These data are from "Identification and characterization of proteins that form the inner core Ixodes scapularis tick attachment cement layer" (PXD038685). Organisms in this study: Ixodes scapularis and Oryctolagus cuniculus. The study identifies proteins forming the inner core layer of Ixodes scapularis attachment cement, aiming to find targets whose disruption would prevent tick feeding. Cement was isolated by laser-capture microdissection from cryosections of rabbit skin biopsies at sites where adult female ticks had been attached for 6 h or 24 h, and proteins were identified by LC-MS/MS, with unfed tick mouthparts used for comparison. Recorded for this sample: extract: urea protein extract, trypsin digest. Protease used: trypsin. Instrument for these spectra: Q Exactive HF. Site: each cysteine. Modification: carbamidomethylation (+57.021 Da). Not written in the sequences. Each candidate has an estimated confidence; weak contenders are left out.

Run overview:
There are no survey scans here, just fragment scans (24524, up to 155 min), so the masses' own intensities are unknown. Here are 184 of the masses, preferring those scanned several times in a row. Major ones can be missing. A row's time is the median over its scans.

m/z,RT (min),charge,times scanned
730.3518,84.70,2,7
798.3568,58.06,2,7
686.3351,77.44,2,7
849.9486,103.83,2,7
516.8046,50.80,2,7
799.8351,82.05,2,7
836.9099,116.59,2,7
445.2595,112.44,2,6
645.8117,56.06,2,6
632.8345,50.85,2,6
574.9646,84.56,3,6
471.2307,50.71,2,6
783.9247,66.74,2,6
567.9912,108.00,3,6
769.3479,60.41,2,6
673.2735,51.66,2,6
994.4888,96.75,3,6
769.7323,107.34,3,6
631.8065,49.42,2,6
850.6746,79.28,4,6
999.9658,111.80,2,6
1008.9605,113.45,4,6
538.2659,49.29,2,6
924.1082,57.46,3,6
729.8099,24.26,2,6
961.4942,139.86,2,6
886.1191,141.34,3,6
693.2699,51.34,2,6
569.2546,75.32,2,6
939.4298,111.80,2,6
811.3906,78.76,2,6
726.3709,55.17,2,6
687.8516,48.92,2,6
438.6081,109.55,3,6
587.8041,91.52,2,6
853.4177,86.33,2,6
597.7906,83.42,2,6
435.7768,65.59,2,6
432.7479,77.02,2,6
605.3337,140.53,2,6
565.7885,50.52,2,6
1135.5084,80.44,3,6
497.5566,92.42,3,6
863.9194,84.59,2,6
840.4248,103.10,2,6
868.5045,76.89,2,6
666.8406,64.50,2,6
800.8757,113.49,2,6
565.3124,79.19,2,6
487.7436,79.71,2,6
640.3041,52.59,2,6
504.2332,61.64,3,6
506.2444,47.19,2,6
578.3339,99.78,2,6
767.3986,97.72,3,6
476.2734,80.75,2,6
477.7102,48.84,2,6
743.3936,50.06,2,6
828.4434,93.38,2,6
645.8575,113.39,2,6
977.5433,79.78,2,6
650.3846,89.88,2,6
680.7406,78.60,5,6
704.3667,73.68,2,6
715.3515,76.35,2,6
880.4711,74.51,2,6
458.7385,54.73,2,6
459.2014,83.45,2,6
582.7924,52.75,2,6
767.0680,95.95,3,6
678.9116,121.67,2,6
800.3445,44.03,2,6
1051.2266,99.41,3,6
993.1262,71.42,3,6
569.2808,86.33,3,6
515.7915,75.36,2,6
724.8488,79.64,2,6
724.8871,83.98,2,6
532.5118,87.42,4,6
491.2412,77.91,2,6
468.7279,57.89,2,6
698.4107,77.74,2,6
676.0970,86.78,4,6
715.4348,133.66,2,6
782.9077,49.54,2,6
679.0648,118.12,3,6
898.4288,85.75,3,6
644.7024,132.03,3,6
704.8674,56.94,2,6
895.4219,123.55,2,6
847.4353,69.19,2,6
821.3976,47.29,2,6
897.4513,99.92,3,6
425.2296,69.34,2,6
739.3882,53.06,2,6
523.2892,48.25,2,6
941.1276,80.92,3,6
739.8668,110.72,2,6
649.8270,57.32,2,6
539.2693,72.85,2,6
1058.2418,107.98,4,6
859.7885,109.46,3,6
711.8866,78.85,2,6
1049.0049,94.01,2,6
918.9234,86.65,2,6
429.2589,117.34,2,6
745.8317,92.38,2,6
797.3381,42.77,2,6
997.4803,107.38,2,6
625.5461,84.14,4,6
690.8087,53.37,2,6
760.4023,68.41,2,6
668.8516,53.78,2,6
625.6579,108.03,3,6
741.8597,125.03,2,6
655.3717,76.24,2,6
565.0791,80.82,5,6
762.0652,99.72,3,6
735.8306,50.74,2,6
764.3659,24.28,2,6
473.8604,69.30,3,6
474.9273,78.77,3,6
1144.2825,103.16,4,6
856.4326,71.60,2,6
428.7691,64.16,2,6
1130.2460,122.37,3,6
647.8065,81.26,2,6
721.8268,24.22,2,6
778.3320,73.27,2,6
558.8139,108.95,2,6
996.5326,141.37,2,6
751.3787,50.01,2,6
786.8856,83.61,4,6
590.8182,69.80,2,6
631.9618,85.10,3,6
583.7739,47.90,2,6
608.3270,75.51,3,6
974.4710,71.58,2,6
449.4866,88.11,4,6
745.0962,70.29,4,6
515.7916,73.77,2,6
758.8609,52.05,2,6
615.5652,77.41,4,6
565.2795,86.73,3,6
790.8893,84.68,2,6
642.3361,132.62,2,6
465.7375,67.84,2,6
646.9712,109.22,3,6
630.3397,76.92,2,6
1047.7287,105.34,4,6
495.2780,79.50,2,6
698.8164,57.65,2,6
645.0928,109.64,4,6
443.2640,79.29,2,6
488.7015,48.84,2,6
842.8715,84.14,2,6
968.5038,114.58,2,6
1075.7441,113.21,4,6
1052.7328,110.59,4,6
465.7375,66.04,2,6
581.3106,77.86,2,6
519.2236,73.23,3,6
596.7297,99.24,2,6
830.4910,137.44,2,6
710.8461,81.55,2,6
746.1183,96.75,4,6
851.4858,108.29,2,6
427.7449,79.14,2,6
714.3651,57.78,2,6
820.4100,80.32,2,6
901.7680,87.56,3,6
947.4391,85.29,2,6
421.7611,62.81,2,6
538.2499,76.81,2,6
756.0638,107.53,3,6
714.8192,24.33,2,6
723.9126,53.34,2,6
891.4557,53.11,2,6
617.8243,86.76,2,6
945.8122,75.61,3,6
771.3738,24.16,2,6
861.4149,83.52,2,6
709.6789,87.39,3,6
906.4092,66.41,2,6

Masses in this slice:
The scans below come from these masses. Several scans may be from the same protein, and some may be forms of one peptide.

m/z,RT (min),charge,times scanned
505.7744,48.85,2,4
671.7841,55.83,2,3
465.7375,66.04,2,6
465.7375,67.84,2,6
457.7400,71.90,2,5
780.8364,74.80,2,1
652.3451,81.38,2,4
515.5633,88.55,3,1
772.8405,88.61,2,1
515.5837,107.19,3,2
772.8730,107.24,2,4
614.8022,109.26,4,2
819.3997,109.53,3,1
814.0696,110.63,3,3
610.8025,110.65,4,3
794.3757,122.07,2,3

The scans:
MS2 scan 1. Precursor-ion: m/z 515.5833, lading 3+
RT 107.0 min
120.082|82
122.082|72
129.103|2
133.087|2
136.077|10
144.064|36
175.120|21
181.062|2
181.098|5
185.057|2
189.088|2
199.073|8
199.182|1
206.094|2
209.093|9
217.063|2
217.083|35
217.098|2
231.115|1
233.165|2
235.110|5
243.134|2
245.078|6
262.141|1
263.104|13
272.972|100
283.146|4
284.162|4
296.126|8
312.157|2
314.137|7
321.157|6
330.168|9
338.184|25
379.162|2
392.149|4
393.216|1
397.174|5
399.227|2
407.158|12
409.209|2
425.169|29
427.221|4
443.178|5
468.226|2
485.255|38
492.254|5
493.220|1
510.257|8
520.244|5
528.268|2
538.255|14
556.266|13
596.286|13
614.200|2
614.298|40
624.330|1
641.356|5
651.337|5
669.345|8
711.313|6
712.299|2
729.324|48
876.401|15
Likeliest peptide: EPSEILFDEFYR - firm, 99%
Peak annotations:
m/z 175.12: y1
m/z 338.18: y2
m/z 485.26: y3
m/z 243.13: y3^2+
m/z 614.30: y4
m/z 729.32: y5
m/z 876.40: y6
m/z 314.14: b3
m/z 443.18: b4
m/z 556.27: b5
m/z 669.35: b6
m/z 321.16: y2-17
m/z 468.23: y3-17
m/z 596.29: y4-18
m/z 711.31: y5-18
m/z 712.30: y5-17
m/z 209.09: b2-18
m/z 296.13: b3-18
m/z 425.17: b4-18
m/z 538.26: b5-18
m/z 651.34: b6-18
m/z 528.27: a5
m/z 641.36: a6
m/z 189.09: internal-SE-28
m/z 199.07: internal-SE-18
m/z 217.08: internal-SE
m/z 235.11: internal-FD-28
m/z 245.08: internal-DE
m/z 263.10: internal-FD
m/z 312.16: internal-SEI-18
m/z 330.17: internal-SEI
m/z 392.15: internal-FDE
m/z 427.22: internal-PSEI
m/z 120.08: imm(F)
m/z 136.08: imm(Y)

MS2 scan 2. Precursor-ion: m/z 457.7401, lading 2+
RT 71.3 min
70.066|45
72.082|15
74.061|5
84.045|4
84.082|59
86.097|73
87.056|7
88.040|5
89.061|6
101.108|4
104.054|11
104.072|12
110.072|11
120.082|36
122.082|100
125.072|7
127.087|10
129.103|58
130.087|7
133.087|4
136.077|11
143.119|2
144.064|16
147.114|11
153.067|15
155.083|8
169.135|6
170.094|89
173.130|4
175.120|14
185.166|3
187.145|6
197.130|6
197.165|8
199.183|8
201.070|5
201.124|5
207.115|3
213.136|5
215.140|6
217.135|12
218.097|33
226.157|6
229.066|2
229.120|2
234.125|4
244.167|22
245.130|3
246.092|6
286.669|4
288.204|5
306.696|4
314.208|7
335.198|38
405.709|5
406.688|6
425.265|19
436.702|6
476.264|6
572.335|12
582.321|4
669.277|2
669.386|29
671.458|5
Likeliest peptide: NMPFHIR - firm, 98%
Peak annotations:
m/z 175.12: y1
m/z 288.20: y2
m/z 425.27: y3
m/z 572.34: y4
m/z 286.67: y4^2+
m/z 669.39: y5
m/z 335.20: y5^2+
m/z 246.09: b2
m/z 229.07: b2-17
m/z 87.06: a1
m/z 218.10: a2
m/z 70.07: imm(P)
m/z 86.10: imm(L/I)
m/z 104.05: imm(M)
m/z 110.07: imm(H)
m/z 120.08: imm(F)

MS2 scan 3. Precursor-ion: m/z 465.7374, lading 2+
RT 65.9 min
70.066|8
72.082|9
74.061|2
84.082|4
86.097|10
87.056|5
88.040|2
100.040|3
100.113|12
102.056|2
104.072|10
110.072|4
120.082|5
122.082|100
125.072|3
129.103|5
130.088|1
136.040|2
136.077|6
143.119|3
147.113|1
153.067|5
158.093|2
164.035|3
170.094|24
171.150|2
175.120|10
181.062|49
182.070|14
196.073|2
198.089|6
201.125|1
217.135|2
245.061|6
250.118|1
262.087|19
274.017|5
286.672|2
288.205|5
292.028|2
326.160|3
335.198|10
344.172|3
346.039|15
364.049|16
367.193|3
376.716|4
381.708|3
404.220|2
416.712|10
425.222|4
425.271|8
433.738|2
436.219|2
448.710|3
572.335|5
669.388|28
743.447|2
Compared with scan 2, this peptide measures about 15.99 Da heavier. Shared peaks include that scan's y1, y2, y4, y4^2+, y5 and y5^2+. Moved by the same mass: that scan's b2 to 262.09.
Likeliest peptide: NM[+15.9949]PFHIR - firm, 98%
Peak annotations:
m/z 175.12: y1
m/z 288.21: y2
m/z 572.34: y4
m/z 286.67: y4^2+
m/z 669.39: y5
m/z 335.20: y5^2+
m/z 262.09: b2
m/z 158.09: y1-17
m/z 198.09: b2-64
m/z 245.06: b2-17
m/z 87.06: a1
m/z 433.74: p-64^2+
m/z 70.07: imm(P)
m/z 86.10: imm(L/I)
m/z 110.07: imm(H)
m/z 120.08: imm(F)

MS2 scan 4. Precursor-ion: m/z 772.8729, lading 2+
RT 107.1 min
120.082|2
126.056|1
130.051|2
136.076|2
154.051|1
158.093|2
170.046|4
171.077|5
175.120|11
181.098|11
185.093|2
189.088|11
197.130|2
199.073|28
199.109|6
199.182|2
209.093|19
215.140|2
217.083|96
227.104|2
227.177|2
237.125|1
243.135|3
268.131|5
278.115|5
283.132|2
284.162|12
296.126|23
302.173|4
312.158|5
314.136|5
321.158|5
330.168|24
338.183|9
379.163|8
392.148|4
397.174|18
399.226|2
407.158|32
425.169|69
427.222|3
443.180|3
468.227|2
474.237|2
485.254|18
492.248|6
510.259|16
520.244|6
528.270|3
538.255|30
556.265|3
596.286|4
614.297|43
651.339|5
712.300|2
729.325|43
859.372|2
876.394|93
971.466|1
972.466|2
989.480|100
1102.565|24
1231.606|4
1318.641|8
Same neutral mass as scan 1, at another charge and at about the same time. Recurring here: scan 1's b4, b5, y1, y2, y3, y4, y5 and y6.
Likeliest peptide: EPSEILFDEFYR - firm, 99%
Peak annotations:
m/z 175.12: y1
m/z 338.18: y2
m/z 485.25: y3
m/z 614.30: y4
m/z 729.33: y5
m/z 876.39: y6
m/z 989.48: y7
m/z 1102.57: y8
m/z 1231.61: y9
m/z 1318.64: y10
m/z 227.10: b2
m/z 314.14: b3
m/z 443.18: b4
m/z 556.27: b5
m/z 158.09: y1-17
m/z 321.16: y2-17
m/z 468.23: y3-17
m/z 596.29: y4-18
m/z 712.30: y5-17
m/z 859.37: y6-17
m/z 971.47: y7-18
m/z 209.09: b2-18
m/z 296.13: b3-18
m/z 425.17: b4-18
m/z 538.26: b5-18
m/z 651.34: b6-18
m/z 199.11: a2
m/z 528.27: a5
m/z 185.09: internal-PS
m/z 189.09: internal-SE-28
m/z 199.07: internal-SE-18
m/z 199.18: internal-IL-28
m/z 215.14: internal-EI-28
m/z 217.08: internal-SE
m/z 227.18: internal-IL
m/z 243.14: internal-EI
m/z 312.16: internal-SEI-18
m/z 330.17: internal-SEI
m/z 392.15: internal-FDE
m/z 427.22: internal-PSEI
m/z 120.08: imm(F)
m/z 136.08: imm(Y)

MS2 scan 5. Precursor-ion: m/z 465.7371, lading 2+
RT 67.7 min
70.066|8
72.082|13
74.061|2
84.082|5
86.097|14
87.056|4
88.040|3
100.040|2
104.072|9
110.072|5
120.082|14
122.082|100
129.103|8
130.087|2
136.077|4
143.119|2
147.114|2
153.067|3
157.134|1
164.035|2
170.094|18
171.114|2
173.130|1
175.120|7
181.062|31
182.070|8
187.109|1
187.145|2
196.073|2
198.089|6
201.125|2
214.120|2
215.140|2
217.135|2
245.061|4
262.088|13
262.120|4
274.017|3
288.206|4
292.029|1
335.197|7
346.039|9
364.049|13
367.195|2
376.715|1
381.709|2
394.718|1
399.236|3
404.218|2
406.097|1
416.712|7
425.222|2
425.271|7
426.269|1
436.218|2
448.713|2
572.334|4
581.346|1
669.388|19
Same precursor as scan 3, but 2 min later. Recurring here: that scan's b2, y1, y2, y4, y5 and y5^2+.
Likeliest peptide: NM[+15.9949]PFHIR - firm, 98%
Peak annotations:
m/z 175.12: y1
m/z 288.21: y2
m/z 572.33: y4
m/z 669.39: y5
m/z 335.20: y5^2+
m/z 262.09: b2
m/z 198.09: b2-64
m/z 245.06: b2-17
m/z 87.06: a1
m/z 70.07: imm(P)
m/z 86.10: imm(L/I)
m/z 110.07: imm(H)
m/z 120.08: imm(F)

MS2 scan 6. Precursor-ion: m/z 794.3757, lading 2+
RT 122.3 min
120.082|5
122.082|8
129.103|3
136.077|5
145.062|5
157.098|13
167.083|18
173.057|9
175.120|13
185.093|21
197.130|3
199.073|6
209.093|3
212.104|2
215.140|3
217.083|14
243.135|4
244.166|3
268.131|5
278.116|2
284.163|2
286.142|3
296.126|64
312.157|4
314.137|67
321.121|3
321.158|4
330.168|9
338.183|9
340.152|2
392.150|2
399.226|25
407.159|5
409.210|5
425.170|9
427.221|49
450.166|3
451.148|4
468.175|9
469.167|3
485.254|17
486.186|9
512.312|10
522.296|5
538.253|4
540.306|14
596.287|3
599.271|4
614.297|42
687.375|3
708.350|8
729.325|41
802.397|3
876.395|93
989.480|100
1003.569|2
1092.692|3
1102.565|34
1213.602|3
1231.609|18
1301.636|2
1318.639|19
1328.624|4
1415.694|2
Against scan 4, the neutral mass is about 43.01 Da heavier. The peaks in common include scan 4's y3, y4, y5, y6, y7, y8, y9 and y10. Moved by the same mass: that scan's b4 to 486.19, b5 to 599.27.
Likeliest peptide: [+43.0058]-EPSEILFDEFYR - good, 90%
Peak annotations:
m/z 175.12: y1
m/z 338.18: y2
m/z 485.25: y3
m/z 614.30: y4
m/z 729.33: y5
m/z 876.40: y6
m/z 989.48: y7
m/z 1102.57: y8
m/z 1231.61: y9
m/z 1318.64: y10
m/z 1415.69: y11
m/z 708.35: y11^2+
m/z 173.06: b1
m/z 486.19: b4
m/z 599.27: b5
m/z 321.16: y2-17
m/z 596.29: y4-18
m/z 1213.60: y9-18
m/z 468.18: b4-18
m/z 145.06: a1
m/z 157.10: internal-PS-28
m/z 167.08: internal-PS-18
m/z 185.09: internal-PS
m/z 199.07: internal-SE-18
m/z 215.14: internal-EI-28
m/z 217.08: internal-SE
m/z 243.14: internal-EI
m/z 296.13: internal-PSE-18
m/z 312.16: internal-SEI-18
m/z 314.14: internal-PSE
m/z 330.17: internal-SEI
m/z 392.15: internal-FDE
m/z 427.22: internal-PSEI
m/z 540.31: internal-PSEIL
m/z 687.38: internal-PSEILF
m/z 120.08: imm(F)
m/z 136.08: imm(Y)

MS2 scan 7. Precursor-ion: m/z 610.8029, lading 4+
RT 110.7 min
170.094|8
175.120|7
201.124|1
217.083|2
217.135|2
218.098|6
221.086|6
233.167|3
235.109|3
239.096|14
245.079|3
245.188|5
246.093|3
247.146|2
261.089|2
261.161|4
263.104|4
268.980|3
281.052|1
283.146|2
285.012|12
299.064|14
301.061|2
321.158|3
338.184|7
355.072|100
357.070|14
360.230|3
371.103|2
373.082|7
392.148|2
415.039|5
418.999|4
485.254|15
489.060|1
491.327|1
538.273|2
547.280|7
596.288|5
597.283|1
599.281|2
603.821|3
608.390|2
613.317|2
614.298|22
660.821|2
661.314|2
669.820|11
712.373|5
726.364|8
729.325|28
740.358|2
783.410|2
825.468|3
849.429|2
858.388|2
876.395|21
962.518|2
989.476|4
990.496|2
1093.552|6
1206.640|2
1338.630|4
Against scan 4, the neutral mass is about 895.45 Da heavier. Recurring here: scan 4's y1, y2, y3, y4, y5, y6 and y7. Shifted by that mass: scan 4's b4 to 1338.63 (b11 here).
Likeliest peptide: NMPFHIREPSEILFDEFYR - firm, 99%
Peak annotations:
m/z 175.12: y1
m/z 338.18: y2
m/z 485.25: y3
m/z 614.30: y4
m/z 729.33: y5
m/z 876.40: y6
m/z 989.48: y7
m/z 246.09: b2
m/z 740.36: b6
m/z 1338.63: b11
m/z 669.82: b11^2+
m/z 726.36: b12^2+
m/z 321.16: y2-17
m/z 596.29: y4-18
m/z 858.39: y6-18
m/z 660.82: b11-18^2+
m/z 661.31: b11-17^2+
m/z 218.10: a2
m/z 392.15: internal-FDE

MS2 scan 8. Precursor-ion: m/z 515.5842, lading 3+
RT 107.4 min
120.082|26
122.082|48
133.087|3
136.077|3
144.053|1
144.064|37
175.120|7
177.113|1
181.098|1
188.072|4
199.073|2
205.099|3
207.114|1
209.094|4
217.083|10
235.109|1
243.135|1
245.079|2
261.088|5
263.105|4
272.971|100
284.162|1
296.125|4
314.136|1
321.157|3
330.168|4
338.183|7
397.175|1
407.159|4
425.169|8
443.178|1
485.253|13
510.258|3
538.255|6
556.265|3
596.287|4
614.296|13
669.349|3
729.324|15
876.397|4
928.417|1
Same neutral mass as scan 4, at another charge and at about the same time. The peaks in common include scan 4's b4, b5, y1, y2, y3, y4, y5 and y6.
Likeliest peptide: EPSEILFDEFYR - firm, 99%
Peak annotations:
m/z 175.12: y1
m/z 338.18: y2
m/z 485.25: y3
m/z 614.30: y4
m/z 729.32: y5
m/z 876.40: y6
m/z 314.14: b3
m/z 443.18: b4
m/z 556.27: b5
m/z 669.35: b6
m/z 321.16: y2-17
m/z 596.29: y4-18
m/z 209.09: b2-18
m/z 296.13: b3-18
m/z 425.17: b4-18
m/z 538.26: b5-18
m/z 330.17: internal-SEI
m/z 120.08: imm(F)
m/z 136.08: imm(Y)

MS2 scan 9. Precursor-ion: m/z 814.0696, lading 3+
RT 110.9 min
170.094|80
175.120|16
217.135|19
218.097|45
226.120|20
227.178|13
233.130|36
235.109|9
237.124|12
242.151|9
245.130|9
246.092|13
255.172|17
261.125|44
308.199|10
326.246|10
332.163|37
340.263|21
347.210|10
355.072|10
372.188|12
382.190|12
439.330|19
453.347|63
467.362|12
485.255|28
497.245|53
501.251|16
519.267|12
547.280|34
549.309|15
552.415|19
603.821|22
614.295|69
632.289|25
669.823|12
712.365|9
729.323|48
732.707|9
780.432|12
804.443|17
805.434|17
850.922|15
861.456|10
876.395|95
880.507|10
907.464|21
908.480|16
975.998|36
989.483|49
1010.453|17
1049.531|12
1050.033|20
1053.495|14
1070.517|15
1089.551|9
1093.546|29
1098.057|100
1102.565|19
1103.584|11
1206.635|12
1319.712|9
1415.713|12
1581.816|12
The same neutral mass as scan 7, at another charge and at about the same time. Shared peaks include that scan's b2, b11^2+, y1, y3, y4, y5, y6 and y7.
Likeliest peptide: NMPFHIREPSEILFDEFYR - firm, 99%
Peak annotations:
m/z 175.12: y1
m/z 485.26: y3
m/z 614.30: y4
m/z 729.32: y5
m/z 876.40: y6
m/z 989.48: y7
m/z 1102.57: y8
m/z 850.92: y13^2+
m/z 907.46: y14^2+
m/z 976.00: y15^2+
m/z 1049.53: y16^2+
m/z 1098.06: y17^2+
m/z 246.09: b2
m/z 669.82: b11^2+
m/z 1089.55: y17-17^2+
m/z 218.10: a2
m/z 382.19: internal-PFH
m/z 1050.03: y16^2+ M+1

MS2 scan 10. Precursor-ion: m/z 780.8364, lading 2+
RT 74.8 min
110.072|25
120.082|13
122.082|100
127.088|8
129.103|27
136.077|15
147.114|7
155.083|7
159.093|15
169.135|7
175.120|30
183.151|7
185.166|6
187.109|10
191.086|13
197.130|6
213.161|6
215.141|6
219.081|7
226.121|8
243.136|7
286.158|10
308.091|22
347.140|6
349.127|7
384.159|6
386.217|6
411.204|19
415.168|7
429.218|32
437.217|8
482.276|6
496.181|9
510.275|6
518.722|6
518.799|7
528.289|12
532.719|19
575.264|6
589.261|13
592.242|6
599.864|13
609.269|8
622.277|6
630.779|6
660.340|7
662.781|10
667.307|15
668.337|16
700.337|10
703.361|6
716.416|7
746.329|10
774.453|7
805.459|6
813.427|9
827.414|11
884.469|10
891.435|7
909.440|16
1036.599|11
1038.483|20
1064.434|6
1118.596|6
Likeliest peptide: DNHEIHSACLM[+15.9949]AF - firm, 99%
Peak annotations:
m/z 384.16: y3
m/z 496.18: b4
m/z 609.27: b5
m/z 746.33: b6
m/z 1064.43: b9
m/z 532.72: b9^2+
m/z 589.26: b10^2+
m/z 662.78: b11^2+
m/z 349.13: b3-18
m/z 592.24: b5-17
m/z 110.07: imm(H)
m/z 120.08: imm(F)

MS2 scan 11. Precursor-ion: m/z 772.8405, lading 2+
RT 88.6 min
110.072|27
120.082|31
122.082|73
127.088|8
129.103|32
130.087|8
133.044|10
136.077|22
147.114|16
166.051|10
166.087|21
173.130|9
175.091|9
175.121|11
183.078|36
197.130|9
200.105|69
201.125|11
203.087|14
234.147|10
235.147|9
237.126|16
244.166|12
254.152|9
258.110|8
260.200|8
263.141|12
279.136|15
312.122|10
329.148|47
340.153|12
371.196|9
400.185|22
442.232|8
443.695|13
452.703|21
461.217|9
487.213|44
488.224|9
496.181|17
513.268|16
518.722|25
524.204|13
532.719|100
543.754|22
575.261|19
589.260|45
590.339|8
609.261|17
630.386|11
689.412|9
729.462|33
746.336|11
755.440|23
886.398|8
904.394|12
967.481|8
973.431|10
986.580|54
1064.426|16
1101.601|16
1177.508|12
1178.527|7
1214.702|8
Relative to scan 10, the neutral mass is about 15.99 Da lighter. Recurring here: that scan's b4, b5, b6, b9, b9^2+ and b10^2+.
Likeliest peptide: DNHEIHSACLMAF - firm, 99%
Peak annotations:
m/z 166.09: y1
m/z 237.13: y2
m/z 1178.53: y10
m/z 496.18: b4
m/z 609.26: b5
m/z 746.34: b6
m/z 904.39: b8
m/z 452.70: b8^2+
m/z 1064.43: b9
m/z 532.72: b9^2+
m/z 1177.51: b10
m/z 589.26: b10^2+
m/z 886.40: b8-18
m/z 443.70: b8-18^2+
m/z 524.20: b9-17^2+
m/z 110.07: imm(H)
m/z 120.08: imm(F)
m/z 133.04: imm(C(cam))

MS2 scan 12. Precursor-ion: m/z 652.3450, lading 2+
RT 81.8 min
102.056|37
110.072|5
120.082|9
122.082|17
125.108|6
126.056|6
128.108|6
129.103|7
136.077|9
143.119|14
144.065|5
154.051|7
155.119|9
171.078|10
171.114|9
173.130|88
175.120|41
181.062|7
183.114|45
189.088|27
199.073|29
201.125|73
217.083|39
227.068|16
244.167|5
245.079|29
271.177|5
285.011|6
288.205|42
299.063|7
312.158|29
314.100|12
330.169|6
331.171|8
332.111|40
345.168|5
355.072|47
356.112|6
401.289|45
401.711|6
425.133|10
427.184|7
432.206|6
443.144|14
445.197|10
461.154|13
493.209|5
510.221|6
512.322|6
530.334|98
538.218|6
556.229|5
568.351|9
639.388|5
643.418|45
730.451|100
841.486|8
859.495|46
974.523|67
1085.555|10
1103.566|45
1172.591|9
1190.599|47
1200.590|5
Likeliest peptide: ISEDESIEILR - firm, 99%
Peak annotations:
m/z 175.12: y1
m/z 288.21: y2
m/z 401.29: y3
m/z 530.33: y4
m/z 643.42: y5
m/z 730.45: y6
m/z 859.50: y7
m/z 974.52: y8
m/z 1103.57: y9
m/z 1190.60: y10
m/z 201.13: b2
m/z 330.17: b3
m/z 445.20: b4
m/z 271.18: y2-17
m/z 512.32: y4-18
m/z 841.49: y7-18
m/z 1085.56: y9-18
m/z 1172.59: y10-18
m/z 183.11: b2-18
m/z 312.16: b3-18
m/z 427.18: b4-18
m/z 556.23: b5-18
m/z 173.13: a2
m/z 189.09: internal-SE-28
m/z 199.07: internal-SE-18
m/z 217.08: internal-SE
m/z 227.07: internal-ED-18
m/z 245.08: internal-ED
m/z 314.10: internal-SED-18
m/z 332.11: internal-SED
m/z 461.15: internal-SEDE
m/z 102.06: imm(E)

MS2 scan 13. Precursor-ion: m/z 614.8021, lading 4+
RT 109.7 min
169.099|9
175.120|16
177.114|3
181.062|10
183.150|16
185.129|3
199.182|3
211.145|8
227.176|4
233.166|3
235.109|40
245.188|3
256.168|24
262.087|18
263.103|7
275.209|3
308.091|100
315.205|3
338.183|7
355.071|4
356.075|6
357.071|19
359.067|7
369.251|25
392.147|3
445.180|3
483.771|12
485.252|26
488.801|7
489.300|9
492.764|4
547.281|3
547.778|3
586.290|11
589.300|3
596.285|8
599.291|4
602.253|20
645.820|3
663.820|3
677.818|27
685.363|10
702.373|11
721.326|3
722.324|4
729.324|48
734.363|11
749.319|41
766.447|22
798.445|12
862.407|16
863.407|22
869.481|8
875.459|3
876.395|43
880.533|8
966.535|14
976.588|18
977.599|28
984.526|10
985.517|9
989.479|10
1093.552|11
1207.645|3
Against scan 9, this peptide measures about 15.99 Da heavier. The peaks in common include that scan's y1, y3, y5, y6 and y7. Shifted by that mass, divided by the ion's charge: that scan's b2 to 262.09, b11^2+ to 677.82.
Likeliest peptide: NM[+15.9949]PFHIREPSEILFDEFYR - good, 90%
Peak annotations:
m/z 175.12: y1
m/z 338.18: y2
m/z 485.25: y3
m/z 729.32: y5
m/z 876.40: y6
m/z 989.48: y7
m/z 586.29: y18^4+
m/z 262.09: b2
m/z 677.82: b11^2+
m/z 734.36: b12^2+
m/z 596.29: y4-18
m/z 392.15: internal-FDE

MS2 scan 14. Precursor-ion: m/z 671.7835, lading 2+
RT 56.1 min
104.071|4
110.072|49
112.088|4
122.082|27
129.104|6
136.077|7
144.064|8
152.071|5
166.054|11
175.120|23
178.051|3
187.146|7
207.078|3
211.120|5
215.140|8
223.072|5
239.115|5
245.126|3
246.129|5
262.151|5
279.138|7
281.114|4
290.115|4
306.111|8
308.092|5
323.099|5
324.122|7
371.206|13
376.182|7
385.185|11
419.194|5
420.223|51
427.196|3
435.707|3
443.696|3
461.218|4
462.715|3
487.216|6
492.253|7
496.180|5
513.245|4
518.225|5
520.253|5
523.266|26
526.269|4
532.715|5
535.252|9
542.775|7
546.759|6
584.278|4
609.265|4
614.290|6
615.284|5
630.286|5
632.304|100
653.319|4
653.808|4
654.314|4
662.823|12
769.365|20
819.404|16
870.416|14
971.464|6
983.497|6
Likeliest peptide: not identified

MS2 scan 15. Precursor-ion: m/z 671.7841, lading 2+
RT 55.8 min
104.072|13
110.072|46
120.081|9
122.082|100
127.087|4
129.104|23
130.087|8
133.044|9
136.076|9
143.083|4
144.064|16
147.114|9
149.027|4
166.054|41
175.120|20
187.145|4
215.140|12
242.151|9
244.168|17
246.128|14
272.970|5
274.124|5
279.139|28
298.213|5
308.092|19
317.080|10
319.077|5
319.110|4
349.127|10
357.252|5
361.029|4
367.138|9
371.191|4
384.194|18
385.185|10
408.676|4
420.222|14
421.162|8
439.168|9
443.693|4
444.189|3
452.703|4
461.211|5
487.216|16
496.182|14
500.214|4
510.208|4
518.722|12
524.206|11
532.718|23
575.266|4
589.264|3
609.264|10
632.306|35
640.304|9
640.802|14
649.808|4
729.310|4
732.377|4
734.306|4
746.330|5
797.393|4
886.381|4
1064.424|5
Against scan 10, the neutral mass is about 218.10 Da lighter. Recurring here: that scan's b4, b5, b6, b9, b9^2+ and b10^2+. Shifted by that mass: that scan's y3 to 166.05 (y1 here).
Likeliest peptide: DNHEIHSACLM[+15.9949] - firm, 99%
Peak annotations:
m/z 166.05: y1
m/z 279.14: y2
m/z 439.17: y3
m/z 510.21: y4
m/z 734.31: y6
m/z 367.14: b3
m/z 496.18: b4
m/z 609.26: b5
m/z 746.33: b6
m/z 452.70: b8^2+
m/z 1064.42: b9
m/z 532.72: b9^2+
m/z 589.26: b10^2+
m/z 215.14: y2-64
m/z 421.16: y3-18
m/z 349.13: b3-18
m/z 886.38: b8-18
m/z 443.69: b8-18^2+
m/z 444.19: b8-17^2+
m/z 524.21: b9-17^2+
m/z 319.11: internal-SAC
m/z 110.07: imm(H)
m/z 133.04: imm(C(cam))

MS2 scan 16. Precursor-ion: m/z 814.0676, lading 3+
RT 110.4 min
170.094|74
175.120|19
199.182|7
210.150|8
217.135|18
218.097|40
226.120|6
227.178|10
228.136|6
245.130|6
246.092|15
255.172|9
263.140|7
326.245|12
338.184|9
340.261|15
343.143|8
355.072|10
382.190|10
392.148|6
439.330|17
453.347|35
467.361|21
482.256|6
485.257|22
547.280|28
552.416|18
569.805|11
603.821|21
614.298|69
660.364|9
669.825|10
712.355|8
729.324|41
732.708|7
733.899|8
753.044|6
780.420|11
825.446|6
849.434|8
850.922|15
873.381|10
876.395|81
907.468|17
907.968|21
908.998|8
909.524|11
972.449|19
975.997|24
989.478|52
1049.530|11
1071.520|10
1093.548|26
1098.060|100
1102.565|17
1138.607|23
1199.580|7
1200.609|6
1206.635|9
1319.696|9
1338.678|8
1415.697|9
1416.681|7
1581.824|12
Same neutral mass as scan 7, at another charge and at about the same time. Shared peaks include scan 7's b11^2+, y1, y2, y3, y4, y5, y6 and y7.
Likeliest peptide: NMPFHIREPSEILFDEFYR - firm, 99%
Peak annotations:
m/z 175.12: y1
m/z 338.18: y2
m/z 485.26: y3
m/z 614.30: y4
m/z 729.32: y5
m/z 876.40: y6
m/z 989.48: y7
m/z 1102.57: y8
m/z 1415.70: y11
m/z 850.92: y13^2+
m/z 907.47: y14^2+
m/z 976.00: y15^2+
m/z 1049.53: y16^2+
m/z 1098.06: y17^2+
m/z 246.09: b2
m/z 343.14: b3
m/z 669.83: b11^2+
m/z 972.45: y7-17
m/z 218.10: a2
m/z 199.18: internal-IL-28
m/z 217.14: internal-PF-28
m/z 227.18: internal-IL
m/z 245.13: internal-PF
m/z 382.19: internal-PFH
m/z 392.15: internal-FDE
m/z 780.42: internal-PFHIRE
m/z 907.97: y14^2+ M+1

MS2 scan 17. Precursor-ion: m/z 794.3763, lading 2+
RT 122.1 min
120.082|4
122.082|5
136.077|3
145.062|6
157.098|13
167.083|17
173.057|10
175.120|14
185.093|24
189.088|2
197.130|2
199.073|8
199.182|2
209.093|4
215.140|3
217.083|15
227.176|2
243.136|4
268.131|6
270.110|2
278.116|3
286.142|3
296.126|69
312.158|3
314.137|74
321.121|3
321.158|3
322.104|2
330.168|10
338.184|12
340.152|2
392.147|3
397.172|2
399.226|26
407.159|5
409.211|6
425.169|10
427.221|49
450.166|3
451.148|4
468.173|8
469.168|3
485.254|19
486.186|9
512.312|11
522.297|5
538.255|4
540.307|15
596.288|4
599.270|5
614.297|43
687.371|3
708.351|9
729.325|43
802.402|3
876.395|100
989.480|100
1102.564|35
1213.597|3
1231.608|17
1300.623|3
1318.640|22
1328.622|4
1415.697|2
The same precursor as scan 6 and at about the same time. The peaks in common include scan 6's y5, y6, y7, y8, y9, y10, y11 and y11^2+.
Likeliest peptide: [+43.0058]-EPSEILFDEFYR - good, 90%
Peak annotations:
m/z 175.12: y1
m/z 338.18: y2
m/z 485.25: y3
m/z 614.30: y4
m/z 729.33: y5
m/z 876.40: y6
m/z 989.48: y7
m/z 1102.56: y8
m/z 1231.61: y9
m/z 1318.64: y10
m/z 1415.70: y11
m/z 708.35: y11^2+
m/z 173.06: b1
m/z 270.11: b2
m/z 486.19: b4
m/z 599.27: b5
m/z 321.16: y2-17
m/z 596.29: y4-18
m/z 1213.60: y9-18
m/z 1300.62: y10-18
m/z 468.17: b4-18
m/z 145.06: a1
m/z 157.10: internal-PS-28
m/z 167.08: internal-PS-18
m/z 185.09: internal-PS
m/z 189.09: internal-SE-28
m/z 199.07: internal-SE-18
m/z 199.18: internal-IL-28
m/z 215.14: internal-EI-28
m/z 217.08: internal-SE
m/z 227.18: internal-IL
m/z 243.14: internal-EI
m/z 296.13: internal-PSE-18
m/z 312.16: internal-SEI-18
m/z 314.14: internal-PSE
m/z 330.17: internal-SEI
m/z 392.15: internal-FDE
m/z 427.22: internal-PSEI
m/z 540.31: internal-PSEIL
m/z 687.37: internal-PSEILF
m/z 120.08: imm(F)
m/z 136.08: imm(Y)

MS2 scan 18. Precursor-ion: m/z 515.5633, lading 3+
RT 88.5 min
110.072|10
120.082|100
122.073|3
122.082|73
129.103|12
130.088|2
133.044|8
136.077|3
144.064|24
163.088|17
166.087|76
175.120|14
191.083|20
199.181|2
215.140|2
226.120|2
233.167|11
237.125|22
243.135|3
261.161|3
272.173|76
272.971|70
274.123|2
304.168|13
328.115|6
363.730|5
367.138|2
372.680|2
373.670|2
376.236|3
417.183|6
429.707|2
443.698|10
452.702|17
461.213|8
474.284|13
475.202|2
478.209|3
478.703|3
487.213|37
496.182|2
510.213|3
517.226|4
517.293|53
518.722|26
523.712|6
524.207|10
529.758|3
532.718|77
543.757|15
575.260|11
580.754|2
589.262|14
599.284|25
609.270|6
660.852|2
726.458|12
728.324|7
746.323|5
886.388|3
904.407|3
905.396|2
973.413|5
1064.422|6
The same neutral mass as scan 11, at another charge and at about the same time. The peaks in common include that scan's b6, b8, b8^2+, b9, b9^2+, b10^2+, y1 and y2.
Likeliest peptide: DNHEIHSACLMAF - firm, 99%
Peak annotations:
m/z 166.09: y1
m/z 237.13: y2
m/z 367.14: b3
m/z 496.18: b4
m/z 609.27: b5
m/z 746.32: b6
m/z 373.67: b6^2+
m/z 417.18: b7^2+
m/z 904.41: b8
m/z 452.70: b8^2+
m/z 1064.42: b9
m/z 532.72: b9^2+
m/z 589.26: b10^2+
m/z 728.32: b6-18
m/z 886.39: b8-18
m/z 443.70: b8-18^2+
m/z 523.71: b9-18^2+
m/z 524.21: b9-17^2+
m/z 580.75: b10-17^2+
m/z 110.07: imm(H)
m/z 120.08: imm(F)
m/z 133.04: imm(C(cam))

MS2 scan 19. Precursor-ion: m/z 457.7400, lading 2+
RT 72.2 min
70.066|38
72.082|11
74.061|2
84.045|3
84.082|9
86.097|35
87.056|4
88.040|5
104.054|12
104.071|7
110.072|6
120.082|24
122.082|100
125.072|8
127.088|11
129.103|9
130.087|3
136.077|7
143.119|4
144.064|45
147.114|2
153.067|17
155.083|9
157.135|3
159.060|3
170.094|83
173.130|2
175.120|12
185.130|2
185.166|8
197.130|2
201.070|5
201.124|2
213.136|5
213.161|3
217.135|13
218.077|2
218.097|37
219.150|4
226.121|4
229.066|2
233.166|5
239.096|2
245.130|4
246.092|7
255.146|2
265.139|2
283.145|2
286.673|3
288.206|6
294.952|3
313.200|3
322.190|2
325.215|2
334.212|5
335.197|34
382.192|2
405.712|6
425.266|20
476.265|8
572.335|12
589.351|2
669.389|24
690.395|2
The same precursor as scan 2. Recurring here: that scan's b2, y1, y2, y3, y4, y4^2+, y5 and y5^2+.
Likeliest peptide: NMPFHIR - firm, 98%
Peak annotations:
m/z 175.12: y1
m/z 288.21: y2
m/z 425.27: y3
m/z 572.34: y4
m/z 286.67: y4^2+
m/z 669.39: y5
m/z 335.20: y5^2+
m/z 246.09: b2
m/z 229.07: b2-17
m/z 87.06: a1
m/z 218.10: a2
m/z 382.19: internal-PFH
m/z 70.07: imm(P)
m/z 86.10: imm(L/I)
m/z 104.05: imm(M)
m/z 110.07: imm(H)
m/z 120.08: imm(F)

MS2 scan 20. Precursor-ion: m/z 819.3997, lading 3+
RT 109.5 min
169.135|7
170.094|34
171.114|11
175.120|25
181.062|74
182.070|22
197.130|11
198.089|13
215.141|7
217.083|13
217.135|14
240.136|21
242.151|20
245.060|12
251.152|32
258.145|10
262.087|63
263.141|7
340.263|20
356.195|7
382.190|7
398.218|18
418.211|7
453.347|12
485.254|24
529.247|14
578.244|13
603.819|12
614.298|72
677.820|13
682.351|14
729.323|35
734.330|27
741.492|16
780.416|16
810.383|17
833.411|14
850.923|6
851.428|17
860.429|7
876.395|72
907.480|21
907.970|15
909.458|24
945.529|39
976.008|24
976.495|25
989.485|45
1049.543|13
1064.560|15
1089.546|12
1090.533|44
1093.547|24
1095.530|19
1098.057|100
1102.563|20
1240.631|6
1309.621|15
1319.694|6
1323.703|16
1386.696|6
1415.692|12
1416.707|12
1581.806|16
Same neutral mass as scan 13, in a different charge state and at about the same time. Shared peaks include scan 13's b2, b11^2+, y1, y3, y5, y6 and y7.
Likeliest peptide: NM[+15.9949]PFHIREPSEILFDEFYR - firm, 99%
Peak annotations:
m/z 175.12: y1
m/z 485.25: y3
m/z 614.30: y4
m/z 729.32: y5
m/z 876.40: y6
m/z 989.49: y7
m/z 1102.56: y8
m/z 1415.69: y11
m/z 850.92: y13^2+
m/z 1098.06: y17^2+
m/z 262.09: b2
m/z 677.82: b11^2+
m/z 1089.55: y17-17^2+
m/z 198.09: b2-64
m/z 245.06: b2-17
m/z 382.19: internal-PFH
m/z 780.42: internal-PFHIRE

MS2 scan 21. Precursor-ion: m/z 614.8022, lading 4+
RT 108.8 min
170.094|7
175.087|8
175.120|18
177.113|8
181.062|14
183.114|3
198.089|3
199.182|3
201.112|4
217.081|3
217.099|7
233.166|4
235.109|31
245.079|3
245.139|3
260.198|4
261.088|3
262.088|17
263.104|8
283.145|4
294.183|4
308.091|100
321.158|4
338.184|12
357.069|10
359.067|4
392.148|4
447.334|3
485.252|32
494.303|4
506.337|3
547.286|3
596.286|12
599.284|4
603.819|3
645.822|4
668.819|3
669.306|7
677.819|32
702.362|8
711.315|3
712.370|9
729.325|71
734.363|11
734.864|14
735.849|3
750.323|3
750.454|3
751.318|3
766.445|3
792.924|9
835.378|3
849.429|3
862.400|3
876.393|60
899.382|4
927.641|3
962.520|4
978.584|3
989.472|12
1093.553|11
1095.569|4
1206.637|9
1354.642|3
The same precursor as scan 13. Shared peaks include that scan's b11^2+, b12^2+, y1, y2, y3, y5, y6 and y7.
Likeliest peptide: NM[+15.9949]PFHIREPSEILFDEFYR - good, 90%
Peak annotations:
m/z 175.12: y1
m/z 338.18: y2
m/z 485.25: y3
m/z 729.33: y5
m/z 876.39: y6
m/z 989.47: y7
m/z 262.09: b2
m/z 1354.64: b11
m/z 677.82: b11^2+
m/z 734.36: b12^2+
m/z 321.16: y2-17
m/z 596.29: y4-18
m/z 711.32: y5-18
m/z 198.09: b2-64
m/z 668.82: b11-18^2+
m/z 669.31: b11-17^2+
m/z 217.08: internal-SE
m/z 235.11: internal-FD-28
m/z 245.08: internal-DE
m/z 263.10: internal-FD
m/z 392.15: internal-FDE
m/z 734.86: b12^2+ M+1

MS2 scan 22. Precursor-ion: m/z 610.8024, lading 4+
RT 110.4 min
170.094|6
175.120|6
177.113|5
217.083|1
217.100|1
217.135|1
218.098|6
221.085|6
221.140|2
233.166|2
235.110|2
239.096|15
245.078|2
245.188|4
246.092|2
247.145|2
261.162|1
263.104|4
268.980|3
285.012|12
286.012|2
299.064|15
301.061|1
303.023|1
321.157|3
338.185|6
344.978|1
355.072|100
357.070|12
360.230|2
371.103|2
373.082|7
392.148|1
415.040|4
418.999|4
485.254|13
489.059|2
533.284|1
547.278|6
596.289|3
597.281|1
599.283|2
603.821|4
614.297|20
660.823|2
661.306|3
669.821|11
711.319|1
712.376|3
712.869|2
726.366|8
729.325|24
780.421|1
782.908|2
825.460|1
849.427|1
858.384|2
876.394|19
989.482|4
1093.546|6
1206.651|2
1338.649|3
Same neutral mass as scan 16, at another charge and at about the same time. The peaks in common include that scan's b11^2+, y1, y2, y3, y4, y5, y6 and y7.
Likeliest peptide: NMPFHIREPSEILFDEFYR - firm, 99%
Peak annotations:
m/z 175.12: y1
m/z 338.19: y2
m/z 485.25: y3
m/z 614.30: y4
m/z 729.33: y5
m/z 876.39: y6
m/z 989.48: y7
m/z 246.09: b2
m/z 669.82: b11^2+
m/z 726.37: b12^2+
m/z 782.91: b13^2+
m/z 321.16: y2-17
m/z 596.29: y4-18
m/z 711.32: y5-18
m/z 858.38: y6-18
m/z 661.31: b11-17^2+
m/z 218.10: a2
m/z 392.15: internal-FDE
m/z 780.42: internal-PFHIRE

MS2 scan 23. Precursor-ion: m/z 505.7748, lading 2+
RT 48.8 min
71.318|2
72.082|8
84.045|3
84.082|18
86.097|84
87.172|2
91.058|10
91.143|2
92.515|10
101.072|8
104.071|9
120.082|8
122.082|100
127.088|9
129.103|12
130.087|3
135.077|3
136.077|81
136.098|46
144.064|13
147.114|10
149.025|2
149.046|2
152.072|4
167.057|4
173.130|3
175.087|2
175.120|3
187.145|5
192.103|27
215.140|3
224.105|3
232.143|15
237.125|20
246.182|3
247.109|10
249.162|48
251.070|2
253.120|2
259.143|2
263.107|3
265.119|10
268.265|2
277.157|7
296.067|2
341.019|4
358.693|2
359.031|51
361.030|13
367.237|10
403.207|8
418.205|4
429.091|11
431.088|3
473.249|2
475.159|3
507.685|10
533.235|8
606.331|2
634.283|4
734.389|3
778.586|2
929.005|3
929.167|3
Likeliest peptide: no peptide assigned

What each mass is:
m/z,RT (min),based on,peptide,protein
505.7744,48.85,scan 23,unknown,-
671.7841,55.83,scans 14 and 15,DNHEIHSACLM[+15.9949],Putative vitellogenin-1 (A0A4D5RGV6)
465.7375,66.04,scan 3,NM[+15.9949]PFHIR,Putative vitellogenin-1 (A0A4D5RGV6)
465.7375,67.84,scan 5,NM[+15.9949]PFHIR,Putative vitellogenin-1 (A0A4D5RGV6)
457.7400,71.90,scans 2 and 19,NMPFHIR,Putative vitellogenin-1 (A0A4D5RGV6)
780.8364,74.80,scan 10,DNHEIHSACLM[+15.9949]AF,Putative vitellogenin-1 (A0A4D5RGV6)
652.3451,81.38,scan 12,ISEDESIEILR,Putative vitellogenin-1 (A0A4D5RGV6)
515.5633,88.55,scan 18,DNHEIHSACLMAF,Putative vitellogenin-1 (A0A4D5RGV6)
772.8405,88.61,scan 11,DNHEIHSACLMAF,Putative vitellogenin-1 (A0A4D5RGV6)
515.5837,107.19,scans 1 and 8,EPSEILFDEFYR,Putative vitellogenin-1 (A0A4D5RGV6)
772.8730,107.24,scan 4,EPSEILFDEFYR,Putative vitellogenin-1 (A0A4D5RGV6)
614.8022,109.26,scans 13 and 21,NM[+15.9949]PFHIREPSEILFDEFYR,Putative vitellogenin-1 (A0A4D5RGV6)
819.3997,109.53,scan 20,NM[+15.9949]PFHIREPSEILFDEFYR,Putative vitellogenin-1 (A0A4D5RGV6)
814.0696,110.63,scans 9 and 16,NMPFHIREPSEILFDEFYR,Putative vitellogenin-1 (A0A4D5RGV6)
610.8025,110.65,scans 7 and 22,NMPFHIREPSEILFDEFYR,Putative vitellogenin-1 (A0A4D5RGV6)
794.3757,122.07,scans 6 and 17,[+43.0058]-EPSEILFDEFYR,Putative vitellogenin-1 (A0A4D5RGV6)

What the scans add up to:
- Scans 1, 2, 3, 4, 5, 6, 7, 8, 9, 10, 11, 12, 13, 15, 16, 17, 18, 19, 20, 21 and 22: 6 peptides of Putative vitellogenin-1 (A0A4D5RGV6). These scans cover residues 439-468 and 477-489 of its 1693 residues.